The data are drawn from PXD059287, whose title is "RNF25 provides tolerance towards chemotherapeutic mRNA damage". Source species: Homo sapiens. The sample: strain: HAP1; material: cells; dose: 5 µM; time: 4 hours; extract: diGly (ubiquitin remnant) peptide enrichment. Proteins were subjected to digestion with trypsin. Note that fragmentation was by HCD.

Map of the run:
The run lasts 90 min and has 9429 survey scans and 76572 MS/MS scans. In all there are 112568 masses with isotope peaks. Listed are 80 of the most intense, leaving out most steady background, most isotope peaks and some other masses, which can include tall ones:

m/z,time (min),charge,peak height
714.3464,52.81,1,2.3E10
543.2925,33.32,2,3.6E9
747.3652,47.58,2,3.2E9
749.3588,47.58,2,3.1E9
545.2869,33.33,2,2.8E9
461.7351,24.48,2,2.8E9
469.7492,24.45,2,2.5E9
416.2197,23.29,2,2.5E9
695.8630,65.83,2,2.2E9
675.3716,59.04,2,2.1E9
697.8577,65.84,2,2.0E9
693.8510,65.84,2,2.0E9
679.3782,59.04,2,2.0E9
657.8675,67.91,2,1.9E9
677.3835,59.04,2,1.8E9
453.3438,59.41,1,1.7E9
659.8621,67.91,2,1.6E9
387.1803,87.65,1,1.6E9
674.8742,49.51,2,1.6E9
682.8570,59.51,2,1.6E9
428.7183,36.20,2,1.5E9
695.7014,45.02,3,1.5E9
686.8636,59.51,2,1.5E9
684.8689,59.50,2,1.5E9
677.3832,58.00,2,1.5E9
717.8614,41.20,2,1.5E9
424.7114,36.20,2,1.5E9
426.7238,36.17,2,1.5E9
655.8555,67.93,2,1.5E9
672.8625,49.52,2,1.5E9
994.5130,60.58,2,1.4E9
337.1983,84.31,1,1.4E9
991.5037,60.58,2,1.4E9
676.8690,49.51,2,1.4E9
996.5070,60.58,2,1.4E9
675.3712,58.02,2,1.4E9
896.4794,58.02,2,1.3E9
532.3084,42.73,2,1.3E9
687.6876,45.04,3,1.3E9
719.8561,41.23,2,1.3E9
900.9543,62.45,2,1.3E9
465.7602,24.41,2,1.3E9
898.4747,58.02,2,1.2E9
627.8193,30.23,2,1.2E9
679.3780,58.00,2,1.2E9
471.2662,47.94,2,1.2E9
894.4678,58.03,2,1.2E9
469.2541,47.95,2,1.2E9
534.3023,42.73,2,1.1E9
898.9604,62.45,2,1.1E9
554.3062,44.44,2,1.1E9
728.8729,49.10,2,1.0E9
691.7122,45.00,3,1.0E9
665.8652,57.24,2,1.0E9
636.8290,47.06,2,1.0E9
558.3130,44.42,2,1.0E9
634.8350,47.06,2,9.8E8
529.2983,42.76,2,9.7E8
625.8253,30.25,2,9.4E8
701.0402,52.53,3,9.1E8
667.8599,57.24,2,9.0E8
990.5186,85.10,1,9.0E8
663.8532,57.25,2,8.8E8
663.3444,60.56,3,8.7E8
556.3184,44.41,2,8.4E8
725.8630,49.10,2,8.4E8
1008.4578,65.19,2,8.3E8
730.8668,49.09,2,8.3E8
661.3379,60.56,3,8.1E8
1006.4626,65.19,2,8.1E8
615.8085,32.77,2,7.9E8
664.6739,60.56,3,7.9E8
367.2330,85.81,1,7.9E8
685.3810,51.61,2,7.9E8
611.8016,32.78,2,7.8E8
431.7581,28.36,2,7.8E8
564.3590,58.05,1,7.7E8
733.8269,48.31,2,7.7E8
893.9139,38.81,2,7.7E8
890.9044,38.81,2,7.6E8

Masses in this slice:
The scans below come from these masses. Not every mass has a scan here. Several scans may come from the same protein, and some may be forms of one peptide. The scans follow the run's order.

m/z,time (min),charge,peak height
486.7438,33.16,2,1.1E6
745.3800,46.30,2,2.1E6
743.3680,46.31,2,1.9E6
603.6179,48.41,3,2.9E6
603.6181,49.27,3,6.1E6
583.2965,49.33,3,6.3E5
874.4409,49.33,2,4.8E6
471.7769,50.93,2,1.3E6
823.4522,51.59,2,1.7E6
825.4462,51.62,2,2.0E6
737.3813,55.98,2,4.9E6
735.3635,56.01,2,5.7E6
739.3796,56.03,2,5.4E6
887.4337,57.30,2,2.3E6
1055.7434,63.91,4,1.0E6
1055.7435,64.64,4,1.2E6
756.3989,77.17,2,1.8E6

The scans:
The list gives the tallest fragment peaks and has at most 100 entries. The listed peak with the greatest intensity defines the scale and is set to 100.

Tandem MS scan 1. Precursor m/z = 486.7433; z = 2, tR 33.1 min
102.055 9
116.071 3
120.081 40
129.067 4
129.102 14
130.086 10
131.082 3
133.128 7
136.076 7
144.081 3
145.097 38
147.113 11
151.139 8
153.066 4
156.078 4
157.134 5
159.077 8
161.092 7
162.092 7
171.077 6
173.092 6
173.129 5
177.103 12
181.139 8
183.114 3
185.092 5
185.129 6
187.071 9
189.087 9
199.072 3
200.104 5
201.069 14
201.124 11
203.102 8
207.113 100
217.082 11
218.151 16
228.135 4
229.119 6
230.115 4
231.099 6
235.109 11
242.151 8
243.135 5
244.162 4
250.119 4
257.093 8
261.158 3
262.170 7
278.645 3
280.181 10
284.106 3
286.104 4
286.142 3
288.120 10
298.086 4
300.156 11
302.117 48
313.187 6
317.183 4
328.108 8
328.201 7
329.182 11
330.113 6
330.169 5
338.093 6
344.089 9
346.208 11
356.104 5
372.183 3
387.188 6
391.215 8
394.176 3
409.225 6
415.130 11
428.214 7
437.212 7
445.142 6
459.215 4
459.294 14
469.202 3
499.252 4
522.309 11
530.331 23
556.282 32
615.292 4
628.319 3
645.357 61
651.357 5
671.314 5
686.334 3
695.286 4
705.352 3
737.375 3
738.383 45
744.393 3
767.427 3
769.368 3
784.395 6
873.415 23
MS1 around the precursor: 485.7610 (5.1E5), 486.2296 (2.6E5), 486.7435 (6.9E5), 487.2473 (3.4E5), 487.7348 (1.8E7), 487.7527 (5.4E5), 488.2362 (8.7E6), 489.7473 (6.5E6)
Assignment: SFSELEEK(+4)
Assignment confidence: 85%
Next best: none
Ion assignments: [(102.055, "immonium E"), (120.081, "immonium F"), (133.128, "y1-H2O"), (151.139, "y1"), (207.113, "a2"), (235.109, "b2"), (262.170, "y2-H2O"), (280.181, "y2"), (330.169, "internal SEL"), (391.215, "y3-H2O"), (409.225, "y3"), (522.309, "y4"), (651.357, "y5"), (738.383, "y6")]

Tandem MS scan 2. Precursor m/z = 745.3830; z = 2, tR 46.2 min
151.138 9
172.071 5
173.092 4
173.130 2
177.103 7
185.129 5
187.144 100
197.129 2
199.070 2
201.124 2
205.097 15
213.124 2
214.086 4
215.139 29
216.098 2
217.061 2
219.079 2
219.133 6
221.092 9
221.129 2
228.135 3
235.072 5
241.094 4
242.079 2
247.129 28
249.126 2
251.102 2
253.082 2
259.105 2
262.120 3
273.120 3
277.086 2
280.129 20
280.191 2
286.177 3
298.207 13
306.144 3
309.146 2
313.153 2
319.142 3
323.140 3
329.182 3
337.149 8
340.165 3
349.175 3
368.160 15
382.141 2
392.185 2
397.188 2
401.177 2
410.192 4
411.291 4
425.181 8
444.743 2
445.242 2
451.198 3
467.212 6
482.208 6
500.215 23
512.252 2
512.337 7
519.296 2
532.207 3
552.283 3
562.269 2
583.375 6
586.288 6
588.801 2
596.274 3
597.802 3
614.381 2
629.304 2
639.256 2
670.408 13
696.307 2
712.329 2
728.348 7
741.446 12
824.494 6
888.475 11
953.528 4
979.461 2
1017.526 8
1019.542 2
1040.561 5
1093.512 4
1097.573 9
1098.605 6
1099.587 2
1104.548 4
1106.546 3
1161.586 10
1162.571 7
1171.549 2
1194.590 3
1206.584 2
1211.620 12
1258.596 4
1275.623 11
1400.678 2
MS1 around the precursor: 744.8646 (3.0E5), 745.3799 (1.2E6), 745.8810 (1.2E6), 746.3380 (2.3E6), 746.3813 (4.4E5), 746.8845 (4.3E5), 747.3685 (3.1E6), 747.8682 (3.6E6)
Assignment: TLNGSEM(ox)ASATLFK(+4)
Assignment confidence: 99%
Next best: none
Ion assignments: [(151.138, "y1"), (172.071, "internal NG"), (173.092, "internal AT"), (187.144, "a2"), (197.129, "b2-H2O"), (215.139, "b2"), (219.079, "internal M(ox)A"), (228.135, "internal LN"), (241.094, "internal NGS-H2O"), (259.105, "internal NGS"), (277.086, "internal EM(ox)"), (286.177, "internal ATL"), (298.207, "y2"), (329.182, "b3"), (411.291, "y3"), (444.743, "y8++"), (445.242, "y8++ isotope"), (512.337, "y4"), (583.375, "y5"), (629.304, "y12-H2O++"), (670.408, "y6"), (741.446, "y7"), (888.475, "y8"), (953.528, "y9-CH4SO"), (1017.526, "y9"), (1040.561, "y10-CH4SO"), (1097.573, "y11-CH4SO"), (1104.548, "y10"), (1161.586, "y11"), (1211.620, "y12-CH4SO"), (1258.596, "y12-NH3"), (1275.623, "y12")]

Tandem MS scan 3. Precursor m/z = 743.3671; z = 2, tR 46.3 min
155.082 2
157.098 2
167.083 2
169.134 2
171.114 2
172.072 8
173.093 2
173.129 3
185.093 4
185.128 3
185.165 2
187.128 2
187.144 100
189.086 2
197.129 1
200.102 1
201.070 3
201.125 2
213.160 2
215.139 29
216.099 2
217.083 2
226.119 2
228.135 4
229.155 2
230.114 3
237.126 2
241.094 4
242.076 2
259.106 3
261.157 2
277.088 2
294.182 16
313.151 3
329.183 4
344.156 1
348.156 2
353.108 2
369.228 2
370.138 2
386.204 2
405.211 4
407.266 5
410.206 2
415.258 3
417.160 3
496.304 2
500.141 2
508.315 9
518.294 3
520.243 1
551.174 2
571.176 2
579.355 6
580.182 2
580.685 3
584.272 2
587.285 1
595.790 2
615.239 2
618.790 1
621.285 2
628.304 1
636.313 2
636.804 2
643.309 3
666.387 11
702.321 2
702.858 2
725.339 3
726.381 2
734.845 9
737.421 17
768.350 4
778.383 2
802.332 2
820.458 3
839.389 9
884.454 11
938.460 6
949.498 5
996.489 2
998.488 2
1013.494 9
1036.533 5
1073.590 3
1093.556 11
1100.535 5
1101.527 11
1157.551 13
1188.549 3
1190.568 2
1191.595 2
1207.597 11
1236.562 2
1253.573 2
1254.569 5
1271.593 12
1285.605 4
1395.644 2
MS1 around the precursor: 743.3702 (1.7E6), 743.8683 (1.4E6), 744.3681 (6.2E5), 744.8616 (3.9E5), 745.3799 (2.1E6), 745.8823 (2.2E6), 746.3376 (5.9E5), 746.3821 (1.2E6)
Against scan 2, the neutral mass is about 4.03 Da lighter. Recurring here: scan 2's b2 and b3. Moved by the same mass: that scan's y2 to 294.182, y3 to 407.266, y4 to 508.315, y5 to 579.355, y6 to 666.387.
Assignment: TLNGSEM(ox)ASATLFK
Assignment confidence: 99%
Next best: none
Ion assignments: [(155.082, "internal AT-H2O"), (172.072, "internal NG"), (173.093, "internal AT"), (187.144, "a2"), (189.086, "internal SE-CO"), (197.129, "b2-H2O"), (215.139, "b2"), (217.083, "internal SE"), (228.135, "internal LN"), (230.114, "internal ASA"), (241.094, "internal NGS-H2O"), (259.106, "internal NGS"), (277.088, "internal EM(ox)"), (294.182, "y2"), (329.183, "b3"), (386.204, "b4"), (407.266, "y3"), (508.315, "y4"), (579.355, "y5"), (584.272, "b6-H2O"), (666.387, "y6"), (734.845, "precursor-NH3++"), (737.421, "y7"), (802.332, "b8-H2O"), (820.458, "y8-CH4SO"), (884.454, "y8"), (949.498, "y9-CH4SO"), (1013.494, "y9"), (1036.533, "y10-CH4SO"), (1093.556, "y11-CH4SO"), (1100.535, "y10"), (1157.551, "y11"), (1207.597, "y12-CH4SO"), (1253.573, "y12-H2O"), (1254.569, "y12-NH3"), (1271.593, "y12")]

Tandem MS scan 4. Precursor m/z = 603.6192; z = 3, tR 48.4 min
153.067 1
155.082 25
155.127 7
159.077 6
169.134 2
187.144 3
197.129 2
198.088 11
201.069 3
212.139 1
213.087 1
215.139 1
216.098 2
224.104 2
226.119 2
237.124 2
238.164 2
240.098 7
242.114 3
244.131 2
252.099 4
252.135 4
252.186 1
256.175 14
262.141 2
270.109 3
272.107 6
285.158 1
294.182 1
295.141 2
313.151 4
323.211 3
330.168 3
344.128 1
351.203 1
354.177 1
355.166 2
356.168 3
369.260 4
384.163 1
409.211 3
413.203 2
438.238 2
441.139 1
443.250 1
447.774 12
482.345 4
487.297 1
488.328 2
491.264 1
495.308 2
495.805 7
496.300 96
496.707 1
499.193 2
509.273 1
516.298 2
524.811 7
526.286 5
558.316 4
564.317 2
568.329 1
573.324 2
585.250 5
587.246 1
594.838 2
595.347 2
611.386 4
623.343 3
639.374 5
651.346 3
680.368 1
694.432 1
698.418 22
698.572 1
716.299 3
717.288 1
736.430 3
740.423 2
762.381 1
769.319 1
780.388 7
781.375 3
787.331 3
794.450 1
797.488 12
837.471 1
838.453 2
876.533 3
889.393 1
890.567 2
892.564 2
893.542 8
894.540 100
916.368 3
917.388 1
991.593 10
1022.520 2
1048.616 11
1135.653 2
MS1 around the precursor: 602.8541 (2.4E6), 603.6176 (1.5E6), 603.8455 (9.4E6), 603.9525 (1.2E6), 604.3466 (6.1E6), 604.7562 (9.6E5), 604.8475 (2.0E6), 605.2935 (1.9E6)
Assignment: (ac)-SDKPDMAEIEK(gg)FDK
Assignment confidence: 85%
Next best: (ac)-SDKPDMAEIEKFDK(gg) (5%)
Same sequence; the site is what is uncertain.
Ion assignments (best match): [(244.131, "y2-H2O"), (262.141, "y2"), (355.166, "b3-H2O"), (409.211, "y3"), (438.238, "y6-H2O++"), (585.250, "b5"), (651.346, "y4"), (716.299, "b6"), (762.381, "y5-H2O"), (769.319, "b7-H2O"), (780.388, "y5"), (787.331, "b7"), (916.368, "b8"), (1022.520, "y7")]

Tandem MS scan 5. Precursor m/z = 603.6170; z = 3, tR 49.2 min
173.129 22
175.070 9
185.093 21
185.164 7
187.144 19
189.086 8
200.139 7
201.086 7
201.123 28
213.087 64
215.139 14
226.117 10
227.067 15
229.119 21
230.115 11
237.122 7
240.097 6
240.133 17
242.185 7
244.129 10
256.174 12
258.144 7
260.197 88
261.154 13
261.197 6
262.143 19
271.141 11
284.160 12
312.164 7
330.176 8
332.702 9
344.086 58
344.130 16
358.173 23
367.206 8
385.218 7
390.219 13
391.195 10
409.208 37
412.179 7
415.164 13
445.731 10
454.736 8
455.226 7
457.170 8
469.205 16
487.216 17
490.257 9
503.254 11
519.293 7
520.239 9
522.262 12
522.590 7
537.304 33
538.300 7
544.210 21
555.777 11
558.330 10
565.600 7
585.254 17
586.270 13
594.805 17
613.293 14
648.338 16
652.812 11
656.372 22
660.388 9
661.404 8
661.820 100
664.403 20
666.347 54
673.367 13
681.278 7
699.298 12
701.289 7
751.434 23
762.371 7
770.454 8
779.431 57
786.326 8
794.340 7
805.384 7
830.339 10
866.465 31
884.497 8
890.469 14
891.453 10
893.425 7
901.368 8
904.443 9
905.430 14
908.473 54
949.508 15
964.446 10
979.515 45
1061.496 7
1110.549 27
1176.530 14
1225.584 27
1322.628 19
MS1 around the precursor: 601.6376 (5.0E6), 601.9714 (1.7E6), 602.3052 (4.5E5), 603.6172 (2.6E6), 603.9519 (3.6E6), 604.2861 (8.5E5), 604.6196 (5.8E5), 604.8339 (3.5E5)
Assignment: (ac)-SDK(gg)PDMAEIEKFDK
Assignment confidence: 99%
Next best: none
Ion assignments: [(185.093, "internal PD-CO"), (201.086, "internal AE"), (213.087, "internal PD"), (227.067, "b2-H2O"), (240.133, "internal EK-H2O"), (244.129, "y2-H2O"), (258.144, "internal EK"), (262.143, "y2"), (330.176, "internal DK(gg)-CO"), (344.130, "internal PDM"), (358.173, "internal DK(gg)"), (390.219, "y6++"), (391.195, "y3-H2O"), (409.208, "y3"), (415.164, "internal PDMA"), (445.731, "y7-H2O++"), (454.736, "y7++"), (455.226, "internal DK(gg)P"), (469.205, "b3-H2O"), (487.216, "b3"), (490.257, "y8++"), (519.293, "y4-H2O"), (520.239, "internal EKFD"), (522.262, "y12+++"), (537.304, "y4"), (544.210, "internal PDMAE"), (555.777, "y9++"), (586.270, "internal K(gg)PDM"), (613.293, "y10++"), (648.338, "y5-H2O"), (652.812, "y11-H2O++"), (661.820, "y11++"), (666.347, "y5"), (681.278, "b5-H2O"), (699.298, "b5"), (779.431, "y6"), (830.339, "b6"), (890.469, "y7-H2O"), (891.453, "y7-NH3"), (901.368, "b7"), (908.473, "y7"), (979.515, "y8"), (1110.549, "y9"), (1225.584, "y10"), (1322.628, "y11")]

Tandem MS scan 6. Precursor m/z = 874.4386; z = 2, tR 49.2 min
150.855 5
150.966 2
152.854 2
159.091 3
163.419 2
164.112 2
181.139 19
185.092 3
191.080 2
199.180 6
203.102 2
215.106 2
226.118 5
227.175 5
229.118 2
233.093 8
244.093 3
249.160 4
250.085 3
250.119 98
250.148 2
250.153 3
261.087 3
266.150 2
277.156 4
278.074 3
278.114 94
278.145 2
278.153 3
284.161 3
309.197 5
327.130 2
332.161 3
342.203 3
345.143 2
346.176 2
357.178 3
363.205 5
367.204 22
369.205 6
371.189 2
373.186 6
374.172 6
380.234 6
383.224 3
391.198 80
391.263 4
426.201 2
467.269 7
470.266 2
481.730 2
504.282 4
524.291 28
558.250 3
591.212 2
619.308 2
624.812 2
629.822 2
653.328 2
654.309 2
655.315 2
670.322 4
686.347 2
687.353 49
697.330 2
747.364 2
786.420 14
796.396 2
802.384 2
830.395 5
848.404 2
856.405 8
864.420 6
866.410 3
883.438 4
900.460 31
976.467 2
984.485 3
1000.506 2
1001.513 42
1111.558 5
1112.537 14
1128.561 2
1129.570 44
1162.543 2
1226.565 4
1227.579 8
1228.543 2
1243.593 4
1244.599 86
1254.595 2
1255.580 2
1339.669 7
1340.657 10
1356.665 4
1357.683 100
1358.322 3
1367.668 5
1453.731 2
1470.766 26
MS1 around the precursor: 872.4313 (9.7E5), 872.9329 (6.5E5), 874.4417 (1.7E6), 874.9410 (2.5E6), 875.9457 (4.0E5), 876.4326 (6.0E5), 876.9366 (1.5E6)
Assignment: NYILDQTNVYGSAQR(+6)
Assignment confidence: 99%
Next best: none
Ion assignments: [(164.112, "y1-NH3"), (181.139, "y1"), (199.180, "internal IL-CO"), (227.175, "internal IL"), (229.118, "internal LD"), (244.093, "internal DQ"), (249.160, "internal YI-CO"), (250.119, "a2"), (261.087, "b2-NH3"), (277.156, "internal YI"), (278.114, "b2"), (309.197, "y2"), (327.130, "internal DQT-H2O"), (342.203, "internal ILD"), (345.143, "internal DQT"), (357.178, "internal LDQ"), (363.205, "a3"), (373.186, "b3-H2O"), (374.172, "b3-NH3"), (380.234, "y3"), (391.198, "b3"), (467.269, "y4"), (504.282, "b4"), (524.291, "y5"), (619.308, "b5"), (670.322, "y6-NH3"), (687.353, "y6"), (747.364, "b6"), (786.420, "y7"), (883.438, "y8-NH3"), (900.460, "y8"), (984.485, "y9-NH3"), (1001.513, "y9"), (1111.558, "y10-H2O"), (1112.537, "y10-NH3"), (1129.570, "y10"), (1227.579, "y11-NH3"), (1244.599, "y11"), (1339.669, "y12-H2O"), (1340.657, "y12-NH3"), (1357.683, "y12"), (1453.731, "y13-NH3"), (1470.766, "y13")]

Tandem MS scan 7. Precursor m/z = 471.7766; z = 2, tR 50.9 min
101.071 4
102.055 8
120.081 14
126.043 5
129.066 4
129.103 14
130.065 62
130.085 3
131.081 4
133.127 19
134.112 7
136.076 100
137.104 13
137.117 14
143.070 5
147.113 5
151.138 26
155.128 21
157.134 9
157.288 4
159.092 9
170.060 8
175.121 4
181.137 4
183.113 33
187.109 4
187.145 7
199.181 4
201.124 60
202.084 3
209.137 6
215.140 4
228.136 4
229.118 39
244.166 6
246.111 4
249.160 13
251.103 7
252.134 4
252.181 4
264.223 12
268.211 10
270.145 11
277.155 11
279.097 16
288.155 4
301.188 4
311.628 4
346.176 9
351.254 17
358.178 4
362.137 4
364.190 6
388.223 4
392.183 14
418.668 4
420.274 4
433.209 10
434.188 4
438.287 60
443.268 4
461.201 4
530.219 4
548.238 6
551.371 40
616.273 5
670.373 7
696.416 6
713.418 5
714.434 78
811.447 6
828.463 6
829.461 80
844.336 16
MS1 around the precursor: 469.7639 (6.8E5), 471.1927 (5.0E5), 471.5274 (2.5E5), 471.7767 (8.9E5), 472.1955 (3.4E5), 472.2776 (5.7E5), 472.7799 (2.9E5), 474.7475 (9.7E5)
Assignment: LDYLSSLK(+4)
Assignment confidence: 99%
Next best: none
Ion assignments: [(133.127, "y1-H2O"), (134.112, "y1-NH3"), (136.076, "immonium Y"), (151.138, "y1"), (201.124, "a2"), (229.118, "b2"), (249.160, "internal YL-CO"), (251.103, "internal DY-CO"), (264.223, "y2"), (270.145, "internal LSS-H2O"), (277.155, "internal YL"), (279.097, "internal DY"), (288.155, "internal LSS"), (351.254, "y3"), (364.190, "a3"), (392.183, "b3"), (420.274, "y4-H2O"), (438.287, "y4"), (551.371, "y5"), (714.434, "y6"), (811.447, "y7-H2O"), (829.461, "y7")]

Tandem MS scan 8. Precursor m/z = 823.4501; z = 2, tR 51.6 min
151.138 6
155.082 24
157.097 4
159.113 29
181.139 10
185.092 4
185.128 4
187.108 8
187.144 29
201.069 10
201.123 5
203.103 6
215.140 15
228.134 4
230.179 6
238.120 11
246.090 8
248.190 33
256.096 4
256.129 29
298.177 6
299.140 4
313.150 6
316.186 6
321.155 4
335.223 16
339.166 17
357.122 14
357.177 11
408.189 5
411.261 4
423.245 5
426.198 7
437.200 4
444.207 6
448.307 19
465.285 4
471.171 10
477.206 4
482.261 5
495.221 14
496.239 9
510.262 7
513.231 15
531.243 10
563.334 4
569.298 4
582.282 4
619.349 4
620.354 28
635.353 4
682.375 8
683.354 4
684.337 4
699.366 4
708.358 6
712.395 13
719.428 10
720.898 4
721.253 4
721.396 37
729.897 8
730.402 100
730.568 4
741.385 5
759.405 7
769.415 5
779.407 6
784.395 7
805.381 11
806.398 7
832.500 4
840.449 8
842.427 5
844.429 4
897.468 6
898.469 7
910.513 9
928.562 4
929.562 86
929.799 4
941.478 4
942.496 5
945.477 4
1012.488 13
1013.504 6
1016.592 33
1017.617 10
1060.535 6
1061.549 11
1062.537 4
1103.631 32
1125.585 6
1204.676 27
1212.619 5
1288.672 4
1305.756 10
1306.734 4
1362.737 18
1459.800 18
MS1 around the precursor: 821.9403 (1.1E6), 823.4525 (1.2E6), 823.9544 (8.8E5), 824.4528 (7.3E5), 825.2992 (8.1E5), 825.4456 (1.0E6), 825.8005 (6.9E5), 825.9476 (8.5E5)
Assignment: SVPGTTSSPLVGDISPK(+4)
Assignment confidence: 99%
Next best: none
Ion assignments: [(151.138, "y1"), (155.082, "internal PG"), (157.097, "internal VG"), (159.113, "a2"), (185.092, "internal SP"), (187.108, "b2"), (201.123, "internal IS"), (203.103, "internal TT"), (230.179, "y2-H2O"), (238.120, "internal PGT-H2O"), (248.190, "y2"), (256.129, "internal PGT"), (298.177, "internal SPL"), (335.223, "y3"), (357.177, "internal PGTT"), (444.207, "internal PGTTS"), (448.307, "y4"), (465.285, "y9++"), (482.261, "internal PLVGD"), (531.243, "internal PGTTSS"), (563.334, "y5"), (620.354, "y6"), (719.428, "y7"), (721.396, "y15-H2O++"), (730.402, "y15++"), (832.500, "y8"), (929.562, "y9"), (1016.592, "y10"), (1103.631, "y11"), (1204.676, "y12"), (1362.737, "y14"), (1459.800, "y15")]

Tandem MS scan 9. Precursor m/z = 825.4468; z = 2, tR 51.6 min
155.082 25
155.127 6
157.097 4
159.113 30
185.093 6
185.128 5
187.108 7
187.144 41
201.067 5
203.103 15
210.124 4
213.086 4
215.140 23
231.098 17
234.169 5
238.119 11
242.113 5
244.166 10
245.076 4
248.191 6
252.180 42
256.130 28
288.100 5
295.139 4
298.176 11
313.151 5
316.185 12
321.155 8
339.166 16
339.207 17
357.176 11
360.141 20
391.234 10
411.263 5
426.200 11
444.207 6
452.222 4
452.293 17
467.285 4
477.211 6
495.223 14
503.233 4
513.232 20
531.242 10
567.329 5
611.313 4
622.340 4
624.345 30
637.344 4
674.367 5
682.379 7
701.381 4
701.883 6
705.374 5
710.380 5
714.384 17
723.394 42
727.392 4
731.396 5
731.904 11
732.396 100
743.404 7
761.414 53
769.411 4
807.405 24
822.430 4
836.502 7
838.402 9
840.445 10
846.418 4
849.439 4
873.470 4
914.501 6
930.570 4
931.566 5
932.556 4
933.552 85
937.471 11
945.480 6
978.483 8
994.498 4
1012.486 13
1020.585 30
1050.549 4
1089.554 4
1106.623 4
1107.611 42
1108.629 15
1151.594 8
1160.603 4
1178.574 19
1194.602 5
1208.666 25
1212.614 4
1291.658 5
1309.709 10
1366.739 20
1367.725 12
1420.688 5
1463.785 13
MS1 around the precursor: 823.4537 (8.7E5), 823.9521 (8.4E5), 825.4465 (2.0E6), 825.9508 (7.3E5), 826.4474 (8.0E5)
Relative to scan 8, this peptide measures about 3.99 Da heavier. Shared peaks include scan 8's b2. Shifted by that mass: that scan's y1 to 155.127, y2 to 252.180, y3 to 339.207, y4 to 452.293, y5 to 567.329.
Assignment: SVPGTTSSPLVGDISPK(+8)
Assignment confidence: 99%
Next best: none
Ion assignments: [(155.082, "internal PG"), (155.127, "y1"), (157.097, "internal VG"), (159.113, "a2"), (185.093, "internal SP"), (187.108, "b2"), (203.103, "internal TT"), (234.169, "y2-H2O"), (238.119, "internal PGT-H2O"), (252.180, "y2"), (256.130, "internal PGT"), (298.176, "internal SPL"), (339.207, "y3"), (357.176, "internal PGTT"), (444.207, "internal PGTTS"), (452.293, "y4"), (467.285, "y9++"), (531.242, "internal PGTTSS"), (567.329, "y5"), (624.345, "y6"), (723.394, "y15-H2O++"), (732.396, "y15++"), (836.502, "y8"), (933.552, "y9"), (1020.585, "y10"), (1107.611, "y11"), (1208.666, "y12"), (1309.709, "y13"), (1366.739, "y14"), (1463.785, "y15")]

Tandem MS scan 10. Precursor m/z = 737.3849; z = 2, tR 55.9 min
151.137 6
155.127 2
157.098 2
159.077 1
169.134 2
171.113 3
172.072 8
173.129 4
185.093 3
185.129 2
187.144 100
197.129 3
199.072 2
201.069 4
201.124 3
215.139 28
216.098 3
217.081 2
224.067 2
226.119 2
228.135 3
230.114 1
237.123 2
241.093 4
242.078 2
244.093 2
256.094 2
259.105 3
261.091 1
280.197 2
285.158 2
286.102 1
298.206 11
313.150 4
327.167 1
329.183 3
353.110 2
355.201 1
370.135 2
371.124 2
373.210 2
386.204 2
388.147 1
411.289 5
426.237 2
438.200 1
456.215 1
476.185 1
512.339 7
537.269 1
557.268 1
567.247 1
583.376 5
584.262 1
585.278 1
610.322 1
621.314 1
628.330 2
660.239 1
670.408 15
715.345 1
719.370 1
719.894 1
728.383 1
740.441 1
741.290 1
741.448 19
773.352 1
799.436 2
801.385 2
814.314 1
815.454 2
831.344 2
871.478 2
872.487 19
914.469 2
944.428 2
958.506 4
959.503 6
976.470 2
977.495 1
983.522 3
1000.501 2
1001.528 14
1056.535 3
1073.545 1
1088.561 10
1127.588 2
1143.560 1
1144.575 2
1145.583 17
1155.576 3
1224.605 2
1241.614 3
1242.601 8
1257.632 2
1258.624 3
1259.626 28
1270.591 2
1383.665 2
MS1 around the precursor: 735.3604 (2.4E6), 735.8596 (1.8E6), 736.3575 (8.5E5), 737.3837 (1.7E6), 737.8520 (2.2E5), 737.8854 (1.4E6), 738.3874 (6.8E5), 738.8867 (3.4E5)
Relative to scan 2, the neutral mass is about 16.00 Da lighter. The peaks in common include that scan's b3, y1, y2, y3, y4, y5, y6 and y7. Moved by the same mass: that scan's y8 to 872.487, y9 to 1001.528, y10 to 1088.561, y11 to 1145.583, y12 to 1259.626.
Assignment: TLNGSEMASATLFK(+4)
Assignment confidence: 99%
Next best: none
Ion assignments: [(151.137, "y1"), (159.077, "internal AS"), (172.072, "internal NG"), (187.144, "a2"), (197.129, "b2-H2O"), (199.072, "internal SE-H2O"), (215.139, "b2"), (217.081, "internal SE"), (228.135, "internal LN"), (230.114, "internal ASA"), (241.093, "internal NGS-H2O"), (259.105, "internal NGS"), (261.091, "internal EM"), (280.197, "y2-H2O"), (285.158, "internal LNG"), (298.206, "y2"), (329.183, "b3"), (373.210, "internal SATL"), (386.204, "b4"), (388.147, "internal NGSE"), (411.289, "y3"), (512.339, "y4"), (583.376, "y5"), (584.262, "b6-H2O"), (621.314, "y12-H2O++"), (670.408, "y6"), (728.383, "precursor-H2O++"), (741.448, "y7"), (872.487, "y8"), (983.522, "y9-H2O"), (1001.528, "y9"), (1088.561, "y10"), (1145.583, "y11"), (1241.614, "y12-H2O"), (1242.601, "y12-NH3"), (1259.626, "y12")]

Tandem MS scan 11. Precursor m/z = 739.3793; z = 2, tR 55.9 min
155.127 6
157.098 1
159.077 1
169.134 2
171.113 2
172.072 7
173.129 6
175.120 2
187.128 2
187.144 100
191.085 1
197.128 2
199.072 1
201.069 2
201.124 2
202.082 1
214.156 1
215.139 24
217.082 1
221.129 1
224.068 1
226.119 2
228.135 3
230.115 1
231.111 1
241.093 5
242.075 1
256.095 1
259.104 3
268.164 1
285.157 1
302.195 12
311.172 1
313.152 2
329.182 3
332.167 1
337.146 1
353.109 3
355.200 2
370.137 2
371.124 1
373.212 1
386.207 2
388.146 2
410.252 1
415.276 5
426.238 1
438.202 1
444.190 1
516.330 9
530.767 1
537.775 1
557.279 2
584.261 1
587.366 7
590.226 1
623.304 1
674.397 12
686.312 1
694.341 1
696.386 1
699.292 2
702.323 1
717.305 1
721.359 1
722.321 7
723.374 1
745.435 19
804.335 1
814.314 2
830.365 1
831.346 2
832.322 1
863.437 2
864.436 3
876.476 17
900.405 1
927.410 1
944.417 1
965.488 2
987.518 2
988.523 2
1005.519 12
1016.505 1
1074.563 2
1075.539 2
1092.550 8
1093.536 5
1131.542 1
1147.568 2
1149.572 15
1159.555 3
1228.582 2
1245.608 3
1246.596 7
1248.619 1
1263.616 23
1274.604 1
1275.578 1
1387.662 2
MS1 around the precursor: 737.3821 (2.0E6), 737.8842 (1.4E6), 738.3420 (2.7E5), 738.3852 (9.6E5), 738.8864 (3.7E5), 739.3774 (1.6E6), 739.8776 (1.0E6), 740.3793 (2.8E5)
Compared with scan 10, the neutral mass is about 3.99 Da heavier. Recurring here: scan 10's b2, b3 and b4. Moved by the same mass: that scan's y1 to 155.127, y2 to 302.195, y3 to 415.276, y4 to 516.330, y5 to 587.366.
Assignment: TLNGSEMASATLFK(+8)
Assignment confidence: 99%
Next best: none
Ion assignments: [(155.127, "y1"), (159.077, "internal AS"), (172.072, "internal NG"), (187.144, "a2"), (197.128, "b2-H2O"), (199.072, "internal SE-H2O"), (215.139, "b2"), (217.082, "internal SE"), (228.135, "internal LN"), (230.115, "internal ASA"), (241.093, "internal NGS-H2O"), (259.104, "internal NGS"), (285.157, "internal LNG"), (302.195, "y2"), (311.172, "b3-H2O"), (329.182, "b3"), (373.212, "internal SATL"), (386.207, "b4"), (388.146, "internal NGSE"), (415.276, "y3"), (516.330, "y4"), (537.775, "y10-H2O++"), (587.366, "y5"), (623.304, "y12-H2O++"), (674.397, "y6"), (745.435, "y7"), (876.476, "y8"), (944.417, "b10-H2O"), (1005.519, "y9"), (1092.550, "y10"), (1149.572, "y11"), (1245.608, "y12-H2O"), (1246.596, "y12-NH3"), (1263.616, "y12")]

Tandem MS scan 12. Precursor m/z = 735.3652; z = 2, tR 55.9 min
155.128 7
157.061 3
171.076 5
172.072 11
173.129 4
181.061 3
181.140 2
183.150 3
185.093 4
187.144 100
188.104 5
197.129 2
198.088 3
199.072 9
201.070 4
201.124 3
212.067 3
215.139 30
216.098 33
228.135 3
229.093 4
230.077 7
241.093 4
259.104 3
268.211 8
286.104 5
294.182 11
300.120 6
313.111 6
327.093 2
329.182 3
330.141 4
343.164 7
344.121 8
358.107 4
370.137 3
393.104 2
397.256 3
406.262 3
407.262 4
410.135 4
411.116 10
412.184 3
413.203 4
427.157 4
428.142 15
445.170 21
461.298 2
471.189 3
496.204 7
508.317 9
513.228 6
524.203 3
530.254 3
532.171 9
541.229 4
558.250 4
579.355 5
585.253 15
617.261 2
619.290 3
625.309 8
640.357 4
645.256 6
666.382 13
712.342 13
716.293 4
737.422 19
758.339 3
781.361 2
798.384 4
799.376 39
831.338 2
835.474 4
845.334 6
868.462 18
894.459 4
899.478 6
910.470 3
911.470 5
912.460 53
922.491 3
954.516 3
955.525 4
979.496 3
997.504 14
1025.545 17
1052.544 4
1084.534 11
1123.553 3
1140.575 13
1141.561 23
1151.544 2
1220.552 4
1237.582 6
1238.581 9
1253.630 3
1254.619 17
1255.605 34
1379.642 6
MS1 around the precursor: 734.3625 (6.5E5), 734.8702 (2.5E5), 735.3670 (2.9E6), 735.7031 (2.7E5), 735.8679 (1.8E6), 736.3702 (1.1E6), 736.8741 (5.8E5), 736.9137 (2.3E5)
Against scan 10, the neutral mass is about 4.04 Da lighter. Recurring here: scan 10's b2 and b3. Moved by the same mass: that scan's y6 to 666.382, y7 to 737.422, y8 to 868.462, y9 to 997.504, y10 to 1084.534.
Assignment: TLNGSEMASATLFK
Assignment confidence: 90%
Next best: none
Ion assignments: [(187.144, "a2"), (197.129, "b2-H2O"), (215.139, "b2"), (241.093, "internal NGS-H2O"), (259.104, "internal NGS"), (294.182, "y2"), (329.182, "b3"), (407.262, "y3"), (508.317, "y4"), (579.355, "y5"), (585.253, "b6-NH3"), (619.290, "y12-H2O++"), (666.382, "y6"), (716.293, "b7-NH3"), (737.422, "y7"), (868.462, "y8"), (979.496, "y9-H2O"), (997.504, "y9"), (1084.534, "y10"), (1123.553, "y11-H2O"), (1141.561, "y11"), (1237.582, "y12-H2O"), (1238.581, "y12-NH3"), (1255.605, "y12")]

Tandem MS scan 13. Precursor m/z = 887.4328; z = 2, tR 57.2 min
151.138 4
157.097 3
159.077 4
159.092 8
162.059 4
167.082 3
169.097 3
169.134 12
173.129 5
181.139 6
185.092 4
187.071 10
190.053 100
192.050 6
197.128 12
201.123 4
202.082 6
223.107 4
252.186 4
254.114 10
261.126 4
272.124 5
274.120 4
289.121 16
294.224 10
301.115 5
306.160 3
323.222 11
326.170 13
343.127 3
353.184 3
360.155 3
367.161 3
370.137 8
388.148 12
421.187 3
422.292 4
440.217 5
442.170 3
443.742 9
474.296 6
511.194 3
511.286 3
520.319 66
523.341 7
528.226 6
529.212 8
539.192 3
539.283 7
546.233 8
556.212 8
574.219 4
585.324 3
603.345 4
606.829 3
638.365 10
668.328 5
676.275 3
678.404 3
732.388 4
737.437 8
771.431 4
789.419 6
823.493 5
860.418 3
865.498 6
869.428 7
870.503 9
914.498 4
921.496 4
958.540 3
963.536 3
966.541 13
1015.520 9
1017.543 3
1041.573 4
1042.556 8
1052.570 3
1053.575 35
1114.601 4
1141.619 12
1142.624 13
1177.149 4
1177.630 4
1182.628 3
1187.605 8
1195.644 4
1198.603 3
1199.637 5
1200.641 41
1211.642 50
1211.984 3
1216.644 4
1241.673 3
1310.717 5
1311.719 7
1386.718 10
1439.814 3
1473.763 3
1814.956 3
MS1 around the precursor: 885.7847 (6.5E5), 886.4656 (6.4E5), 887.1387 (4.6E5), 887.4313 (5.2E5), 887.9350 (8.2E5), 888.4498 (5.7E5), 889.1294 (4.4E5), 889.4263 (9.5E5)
Assignment: GENSWFSTQVDTVATK(+4)
Assignment confidence: 99%
Next best: none
Ion assignments: [(151.138, "y1"), (159.077, "a2"), (159.092, "immonium W"), (187.071, "b2"), (252.186, "y2"), (301.115, "b3"), (323.222, "y3"), (360.155, "a4"), (370.137, "b4-H2O"), (388.148, "b4"), (421.187, "internal SWF"), (422.292, "y4"), (523.341, "y5"), (546.233, "a5"), (556.212, "b5-H2O"), (574.219, "b5"), (638.365, "y6"), (737.437, "y7"), (865.498, "y8"), (966.541, "y9"), (1053.575, "y10"), (1182.628, "y11-H2O"), (1200.641, "y11"), (1386.718, "y12"), (1473.763, "y13")]

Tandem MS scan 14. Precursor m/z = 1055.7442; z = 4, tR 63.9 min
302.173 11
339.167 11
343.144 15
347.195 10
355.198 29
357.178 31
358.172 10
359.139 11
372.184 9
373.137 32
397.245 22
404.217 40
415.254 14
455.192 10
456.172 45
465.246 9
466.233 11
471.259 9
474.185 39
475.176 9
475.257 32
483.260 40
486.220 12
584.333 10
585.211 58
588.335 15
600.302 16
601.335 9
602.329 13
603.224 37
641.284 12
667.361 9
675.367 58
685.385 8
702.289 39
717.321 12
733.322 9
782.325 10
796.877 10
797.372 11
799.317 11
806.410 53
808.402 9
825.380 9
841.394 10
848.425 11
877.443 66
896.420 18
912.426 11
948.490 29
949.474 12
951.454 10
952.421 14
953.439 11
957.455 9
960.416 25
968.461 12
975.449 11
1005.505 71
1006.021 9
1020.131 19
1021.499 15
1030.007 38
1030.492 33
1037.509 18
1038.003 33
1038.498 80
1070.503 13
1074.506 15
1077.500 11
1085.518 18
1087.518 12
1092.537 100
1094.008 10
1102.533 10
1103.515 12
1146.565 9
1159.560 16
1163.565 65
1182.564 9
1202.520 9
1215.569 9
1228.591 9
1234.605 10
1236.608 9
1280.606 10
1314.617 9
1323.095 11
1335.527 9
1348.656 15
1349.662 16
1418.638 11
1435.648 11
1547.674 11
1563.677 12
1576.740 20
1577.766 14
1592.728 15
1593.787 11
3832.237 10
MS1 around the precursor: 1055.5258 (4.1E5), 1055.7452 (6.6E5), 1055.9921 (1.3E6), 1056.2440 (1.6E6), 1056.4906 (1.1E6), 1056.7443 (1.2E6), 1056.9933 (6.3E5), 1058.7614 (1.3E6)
Assignment: (ac)-SQDTEVDMK(gg)EVELNELEPEKQPM(ox)NAASGAAMSLAGAEK
Assignment confidence: 80%
Next best: (ac)-SQDTEVDM(ox)K(gg)EVELNELEPEKQPMNAASGAAMSLAGAEK (20%)
Same sequence; the site is what is uncertain.
Ion assignments (best match): [(339.167, "internal ELN-H2O"), (347.195, "y3"), (355.198, "internal PEK"), (357.178, "internal ELN"), (359.139, "internal PM(ox)N"), (373.137, "b3"), (404.217, "y4"), (456.172, "b4-H2O"), (466.233, "y10-NH3++"), (471.259, "internal K(gg)EV"), (474.185, "b4"), (475.257, "y5"), (483.260, "internal PEKQ"), (486.220, "internal ELNE"), (585.211, "b5-H2O"), (588.335, "y6"), (600.302, "internal K(gg)EVE"), (603.224, "b5"), (675.367, "y7"), (702.289, "b6"), (796.877, "y17++"), (797.372, "y17++ isotope"), (799.317, "b7-H2O"), (806.410, "y8"), (877.443, "y9"), (948.490, "y10"), (952.421, "b15++"), (1005.505, "y11"), (1038.003, "y21++"), (1038.498, "y21++ isotope"), (1074.506, "y12-H2O"), (1092.537, "y12"), (1094.008, "y22-NH3++"), (1102.533, "y22++"), (1146.565, "y13-NH3"), (1163.565, "y13"), (1234.605, "y14"), (1280.606, "y25++"), (1314.617, "b21++"), (1348.656, "y15"), (1349.662, "y15 isotope"), (1418.638, "b11"), (1547.674, "b12"), (1592.728, "y17")]

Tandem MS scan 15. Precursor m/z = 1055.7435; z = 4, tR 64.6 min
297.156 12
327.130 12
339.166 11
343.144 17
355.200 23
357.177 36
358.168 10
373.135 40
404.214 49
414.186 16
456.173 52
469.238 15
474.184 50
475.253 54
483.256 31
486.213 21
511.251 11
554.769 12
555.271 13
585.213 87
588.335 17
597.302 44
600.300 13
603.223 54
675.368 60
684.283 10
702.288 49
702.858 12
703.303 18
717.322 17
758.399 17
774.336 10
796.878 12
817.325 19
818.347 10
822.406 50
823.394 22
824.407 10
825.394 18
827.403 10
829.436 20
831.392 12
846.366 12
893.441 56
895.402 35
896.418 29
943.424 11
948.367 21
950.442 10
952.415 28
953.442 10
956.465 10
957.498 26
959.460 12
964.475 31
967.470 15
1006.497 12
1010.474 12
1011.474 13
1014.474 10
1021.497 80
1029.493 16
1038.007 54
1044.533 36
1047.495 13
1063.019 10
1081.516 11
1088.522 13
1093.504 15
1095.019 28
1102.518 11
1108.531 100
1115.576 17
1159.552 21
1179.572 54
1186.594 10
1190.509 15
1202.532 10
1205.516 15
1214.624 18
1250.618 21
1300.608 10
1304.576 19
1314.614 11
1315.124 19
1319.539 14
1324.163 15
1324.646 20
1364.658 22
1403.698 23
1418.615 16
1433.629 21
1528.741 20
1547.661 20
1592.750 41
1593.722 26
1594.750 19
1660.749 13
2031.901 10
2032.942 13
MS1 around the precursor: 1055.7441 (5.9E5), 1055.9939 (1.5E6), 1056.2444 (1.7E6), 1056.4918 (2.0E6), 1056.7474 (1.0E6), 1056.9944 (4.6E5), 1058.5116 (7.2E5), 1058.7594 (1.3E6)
Assignment: (ac)-SQDTEVDMK(gg)EVELNELEPEKQPMNAASGAAM(ox)SLAGAEK
Assignment confidence: 85%
Next best: (ac)-SQDTEVDMKEVELNELEPEK(gg)QPMNAASGAAM(ox)SLAGAEK (15%)
Same sequence; the site is what is uncertain.
Ion assignments (best match): [(339.166, "internal ELN-H2O"), (343.144, "internal PMN"), (355.200, "internal PEK"), (357.177, "internal ELN"), (373.135, "b3"), (404.214, "y4"), (456.173, "b4-H2O"), (474.184, "b4"), (475.253, "y5"), (483.256, "internal PEKQ"), (511.251, "y11++"), (554.769, "y12++"), (555.271, "y12++ isotope"), (585.213, "b5-H2O"), (588.335, "y6"), (600.300, "internal K(gg)EVE"), (603.223, "b5"), (675.368, "y7"), (684.283, "b6-H2O"), (702.288, "b6"), (774.336, "b12++"), (796.878, "y17++"), (817.325, "b7"), (822.406, "y8"), (893.441, "y9"), (943.424, "b15-H2O++"), (948.367, "b8"), (952.415, "b15++"), (957.498, "y11-CH4SO"), (964.475, "y10"), (1014.474, "b25+++"), (1021.497, "y11"), (1029.493, "y21-NH3++"), (1038.007, "y21++"), (1044.533, "y12-CH4SO"), (1093.504, "y22-H2O++"), (1102.518, "y22++"), (1108.531, "y12"), (1115.576, "y13-CH4SO"), (1179.572, "y13"), (1190.509, "b9"), (1250.618, "y14"), (1314.614, "b21++"), (1315.124, "b21++ isotope"), (1319.539, "b10"), (1364.658, "y15"), (1418.615, "b11"), (1528.741, "y17-CH4SO"), (1547.661, "b12"), (1592.750, "y17"), (1660.749, "b13")]

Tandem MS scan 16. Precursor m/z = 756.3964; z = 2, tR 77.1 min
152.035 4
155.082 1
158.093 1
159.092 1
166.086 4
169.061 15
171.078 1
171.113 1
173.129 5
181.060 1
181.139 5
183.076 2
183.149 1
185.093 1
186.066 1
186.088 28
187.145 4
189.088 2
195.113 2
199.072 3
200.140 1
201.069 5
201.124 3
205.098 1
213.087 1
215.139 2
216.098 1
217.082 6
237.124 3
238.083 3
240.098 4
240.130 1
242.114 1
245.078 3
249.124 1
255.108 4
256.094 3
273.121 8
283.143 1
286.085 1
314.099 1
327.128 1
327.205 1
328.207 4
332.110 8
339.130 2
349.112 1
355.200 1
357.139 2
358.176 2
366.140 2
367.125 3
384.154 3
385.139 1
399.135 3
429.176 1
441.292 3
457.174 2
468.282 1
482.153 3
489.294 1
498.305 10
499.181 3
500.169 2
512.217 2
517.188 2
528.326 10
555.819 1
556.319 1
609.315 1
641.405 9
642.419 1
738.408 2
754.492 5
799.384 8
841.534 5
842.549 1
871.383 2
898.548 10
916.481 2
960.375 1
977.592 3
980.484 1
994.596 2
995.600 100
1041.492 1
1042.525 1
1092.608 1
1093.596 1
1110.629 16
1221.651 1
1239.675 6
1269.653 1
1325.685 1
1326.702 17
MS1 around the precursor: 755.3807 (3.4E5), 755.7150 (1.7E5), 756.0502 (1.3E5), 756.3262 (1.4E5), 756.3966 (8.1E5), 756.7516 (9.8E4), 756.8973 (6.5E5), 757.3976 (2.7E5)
Assignment: GQSEDPGSLLSLFR(+6)
Assignment confidence: 99%
Next best: none
Ion assignments: [(155.082, "internal PG"), (158.093, "a2"), (169.061, "b2-NH3"), (173.129, "internal SL-CO"), (181.139, "y1"), (185.093, "internal DP-CO"), (186.088, "b2"), (189.088, "internal SE-CO"), (199.072, "internal SE-H2O"), (201.124, "internal SL"), (213.087, "internal DP"), (216.098, "internal QS"), (217.082, "internal SE"), (242.114, "internal PGS"), (245.078, "internal ED"), (255.108, "b3-H2O"), (256.094, "b3-NH3"), (273.121, "b3"), (314.099, "internal SED-H2O"), (328.207, "y2"), (332.110, "internal SED"), (355.200, "internal PGSL"), (357.139, "internal DPGS"), (384.154, "b4-H2O"), (385.139, "b4-NH3"), (441.292, "y3"), (468.282, "internal PGSLL"), (489.294, "y9-H2O++"), (498.305, "y9++"), (499.181, "b5-H2O"), (500.169, "b5-NH3"), (517.188, "b5"), (528.326, "y4"), (555.819, "y10++"), (556.319, "y10++ isotope"), (641.405, "y5"), (754.492, "y6"), (841.534, "y7"), (871.383, "b9"), (898.548, "y8"), (977.592, "y9-H2O"), (995.600, "y9"), (1092.608, "y10-H2O"), (1093.596, "y10-NH3"), (1110.629, "y10"), (1221.651, "y11-H2O"), (1239.675, "y11"), (1326.702, "y12")]

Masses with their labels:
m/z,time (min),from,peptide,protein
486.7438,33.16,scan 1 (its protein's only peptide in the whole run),SFSELEEK(+4),ULK3 (rests on one peptide)
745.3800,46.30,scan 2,TLNGSEM(ox)ASATLFK(+4),SCML2
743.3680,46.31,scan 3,TLNGSEM(ox)ASATLFK,SCML2
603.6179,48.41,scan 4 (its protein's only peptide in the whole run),(ac)-SDKPDMAEIEK(gg)FDK (site uncertain),TMSB4X (rests on one peptide)
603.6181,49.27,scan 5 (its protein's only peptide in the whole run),(ac)-SDK(gg)PDMAEIEKFDK,TMSB4X (rests on one peptide)
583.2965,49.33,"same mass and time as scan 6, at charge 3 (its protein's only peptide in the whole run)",NYILDQTNVYGSAQR(+6),HNRNPUL1 (rests on one peptide)
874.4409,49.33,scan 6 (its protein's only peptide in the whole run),NYILDQTNVYGSAQR(+6),HNRNPUL1 (rests on one peptide)
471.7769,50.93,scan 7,LDYLSSLK(+4),SLC3A2
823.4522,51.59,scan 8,SVPGTTSSPLVGDISPK(+4),SCML2
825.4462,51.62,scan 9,SVPGTTSSPLVGDISPK(+8),SCML2
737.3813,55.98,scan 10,TLNGSEMASATLFK(+4),SCML2
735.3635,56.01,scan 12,TLNGSEMASATLFK,SCML2
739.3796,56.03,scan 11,TLNGSEMASATLFK(+8),SCML2
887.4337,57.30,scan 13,GENSWFSTQVDTVATK(+4),SLC3A2
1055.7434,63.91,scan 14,(ac)-SQDTEVDMK(gg)EVELNELEPEKQPM(ox)NAASGAAMSLAGAEK (site uncertain),SLC3A2
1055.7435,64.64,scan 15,(ac)-SQDTEVDMK(gg)EVELNELEPEKQPMNAASGAAM(ox)SLAGAEK (site uncertain),SLC3A2
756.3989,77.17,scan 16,GQSEDPGSLLSLFR(+6),SLC3A2

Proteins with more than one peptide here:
- Scans 2, 3, 8, 9, 10, 11 and 12: 2 peptides of Sex comb on midleg-like protein 2 (SCML2, Q9UQR0). These scans cover residues 148-161 and 576-592 of its 700 residues.
- Scans 7, 13, 14, 15 and 16: 4 peptides of Amino acid transporter heavy chain SLC3A2 (SLC3A2, P08195). These scans cover residues 103-140, 248-255, 314-329 and 511-524 of its 630 residues.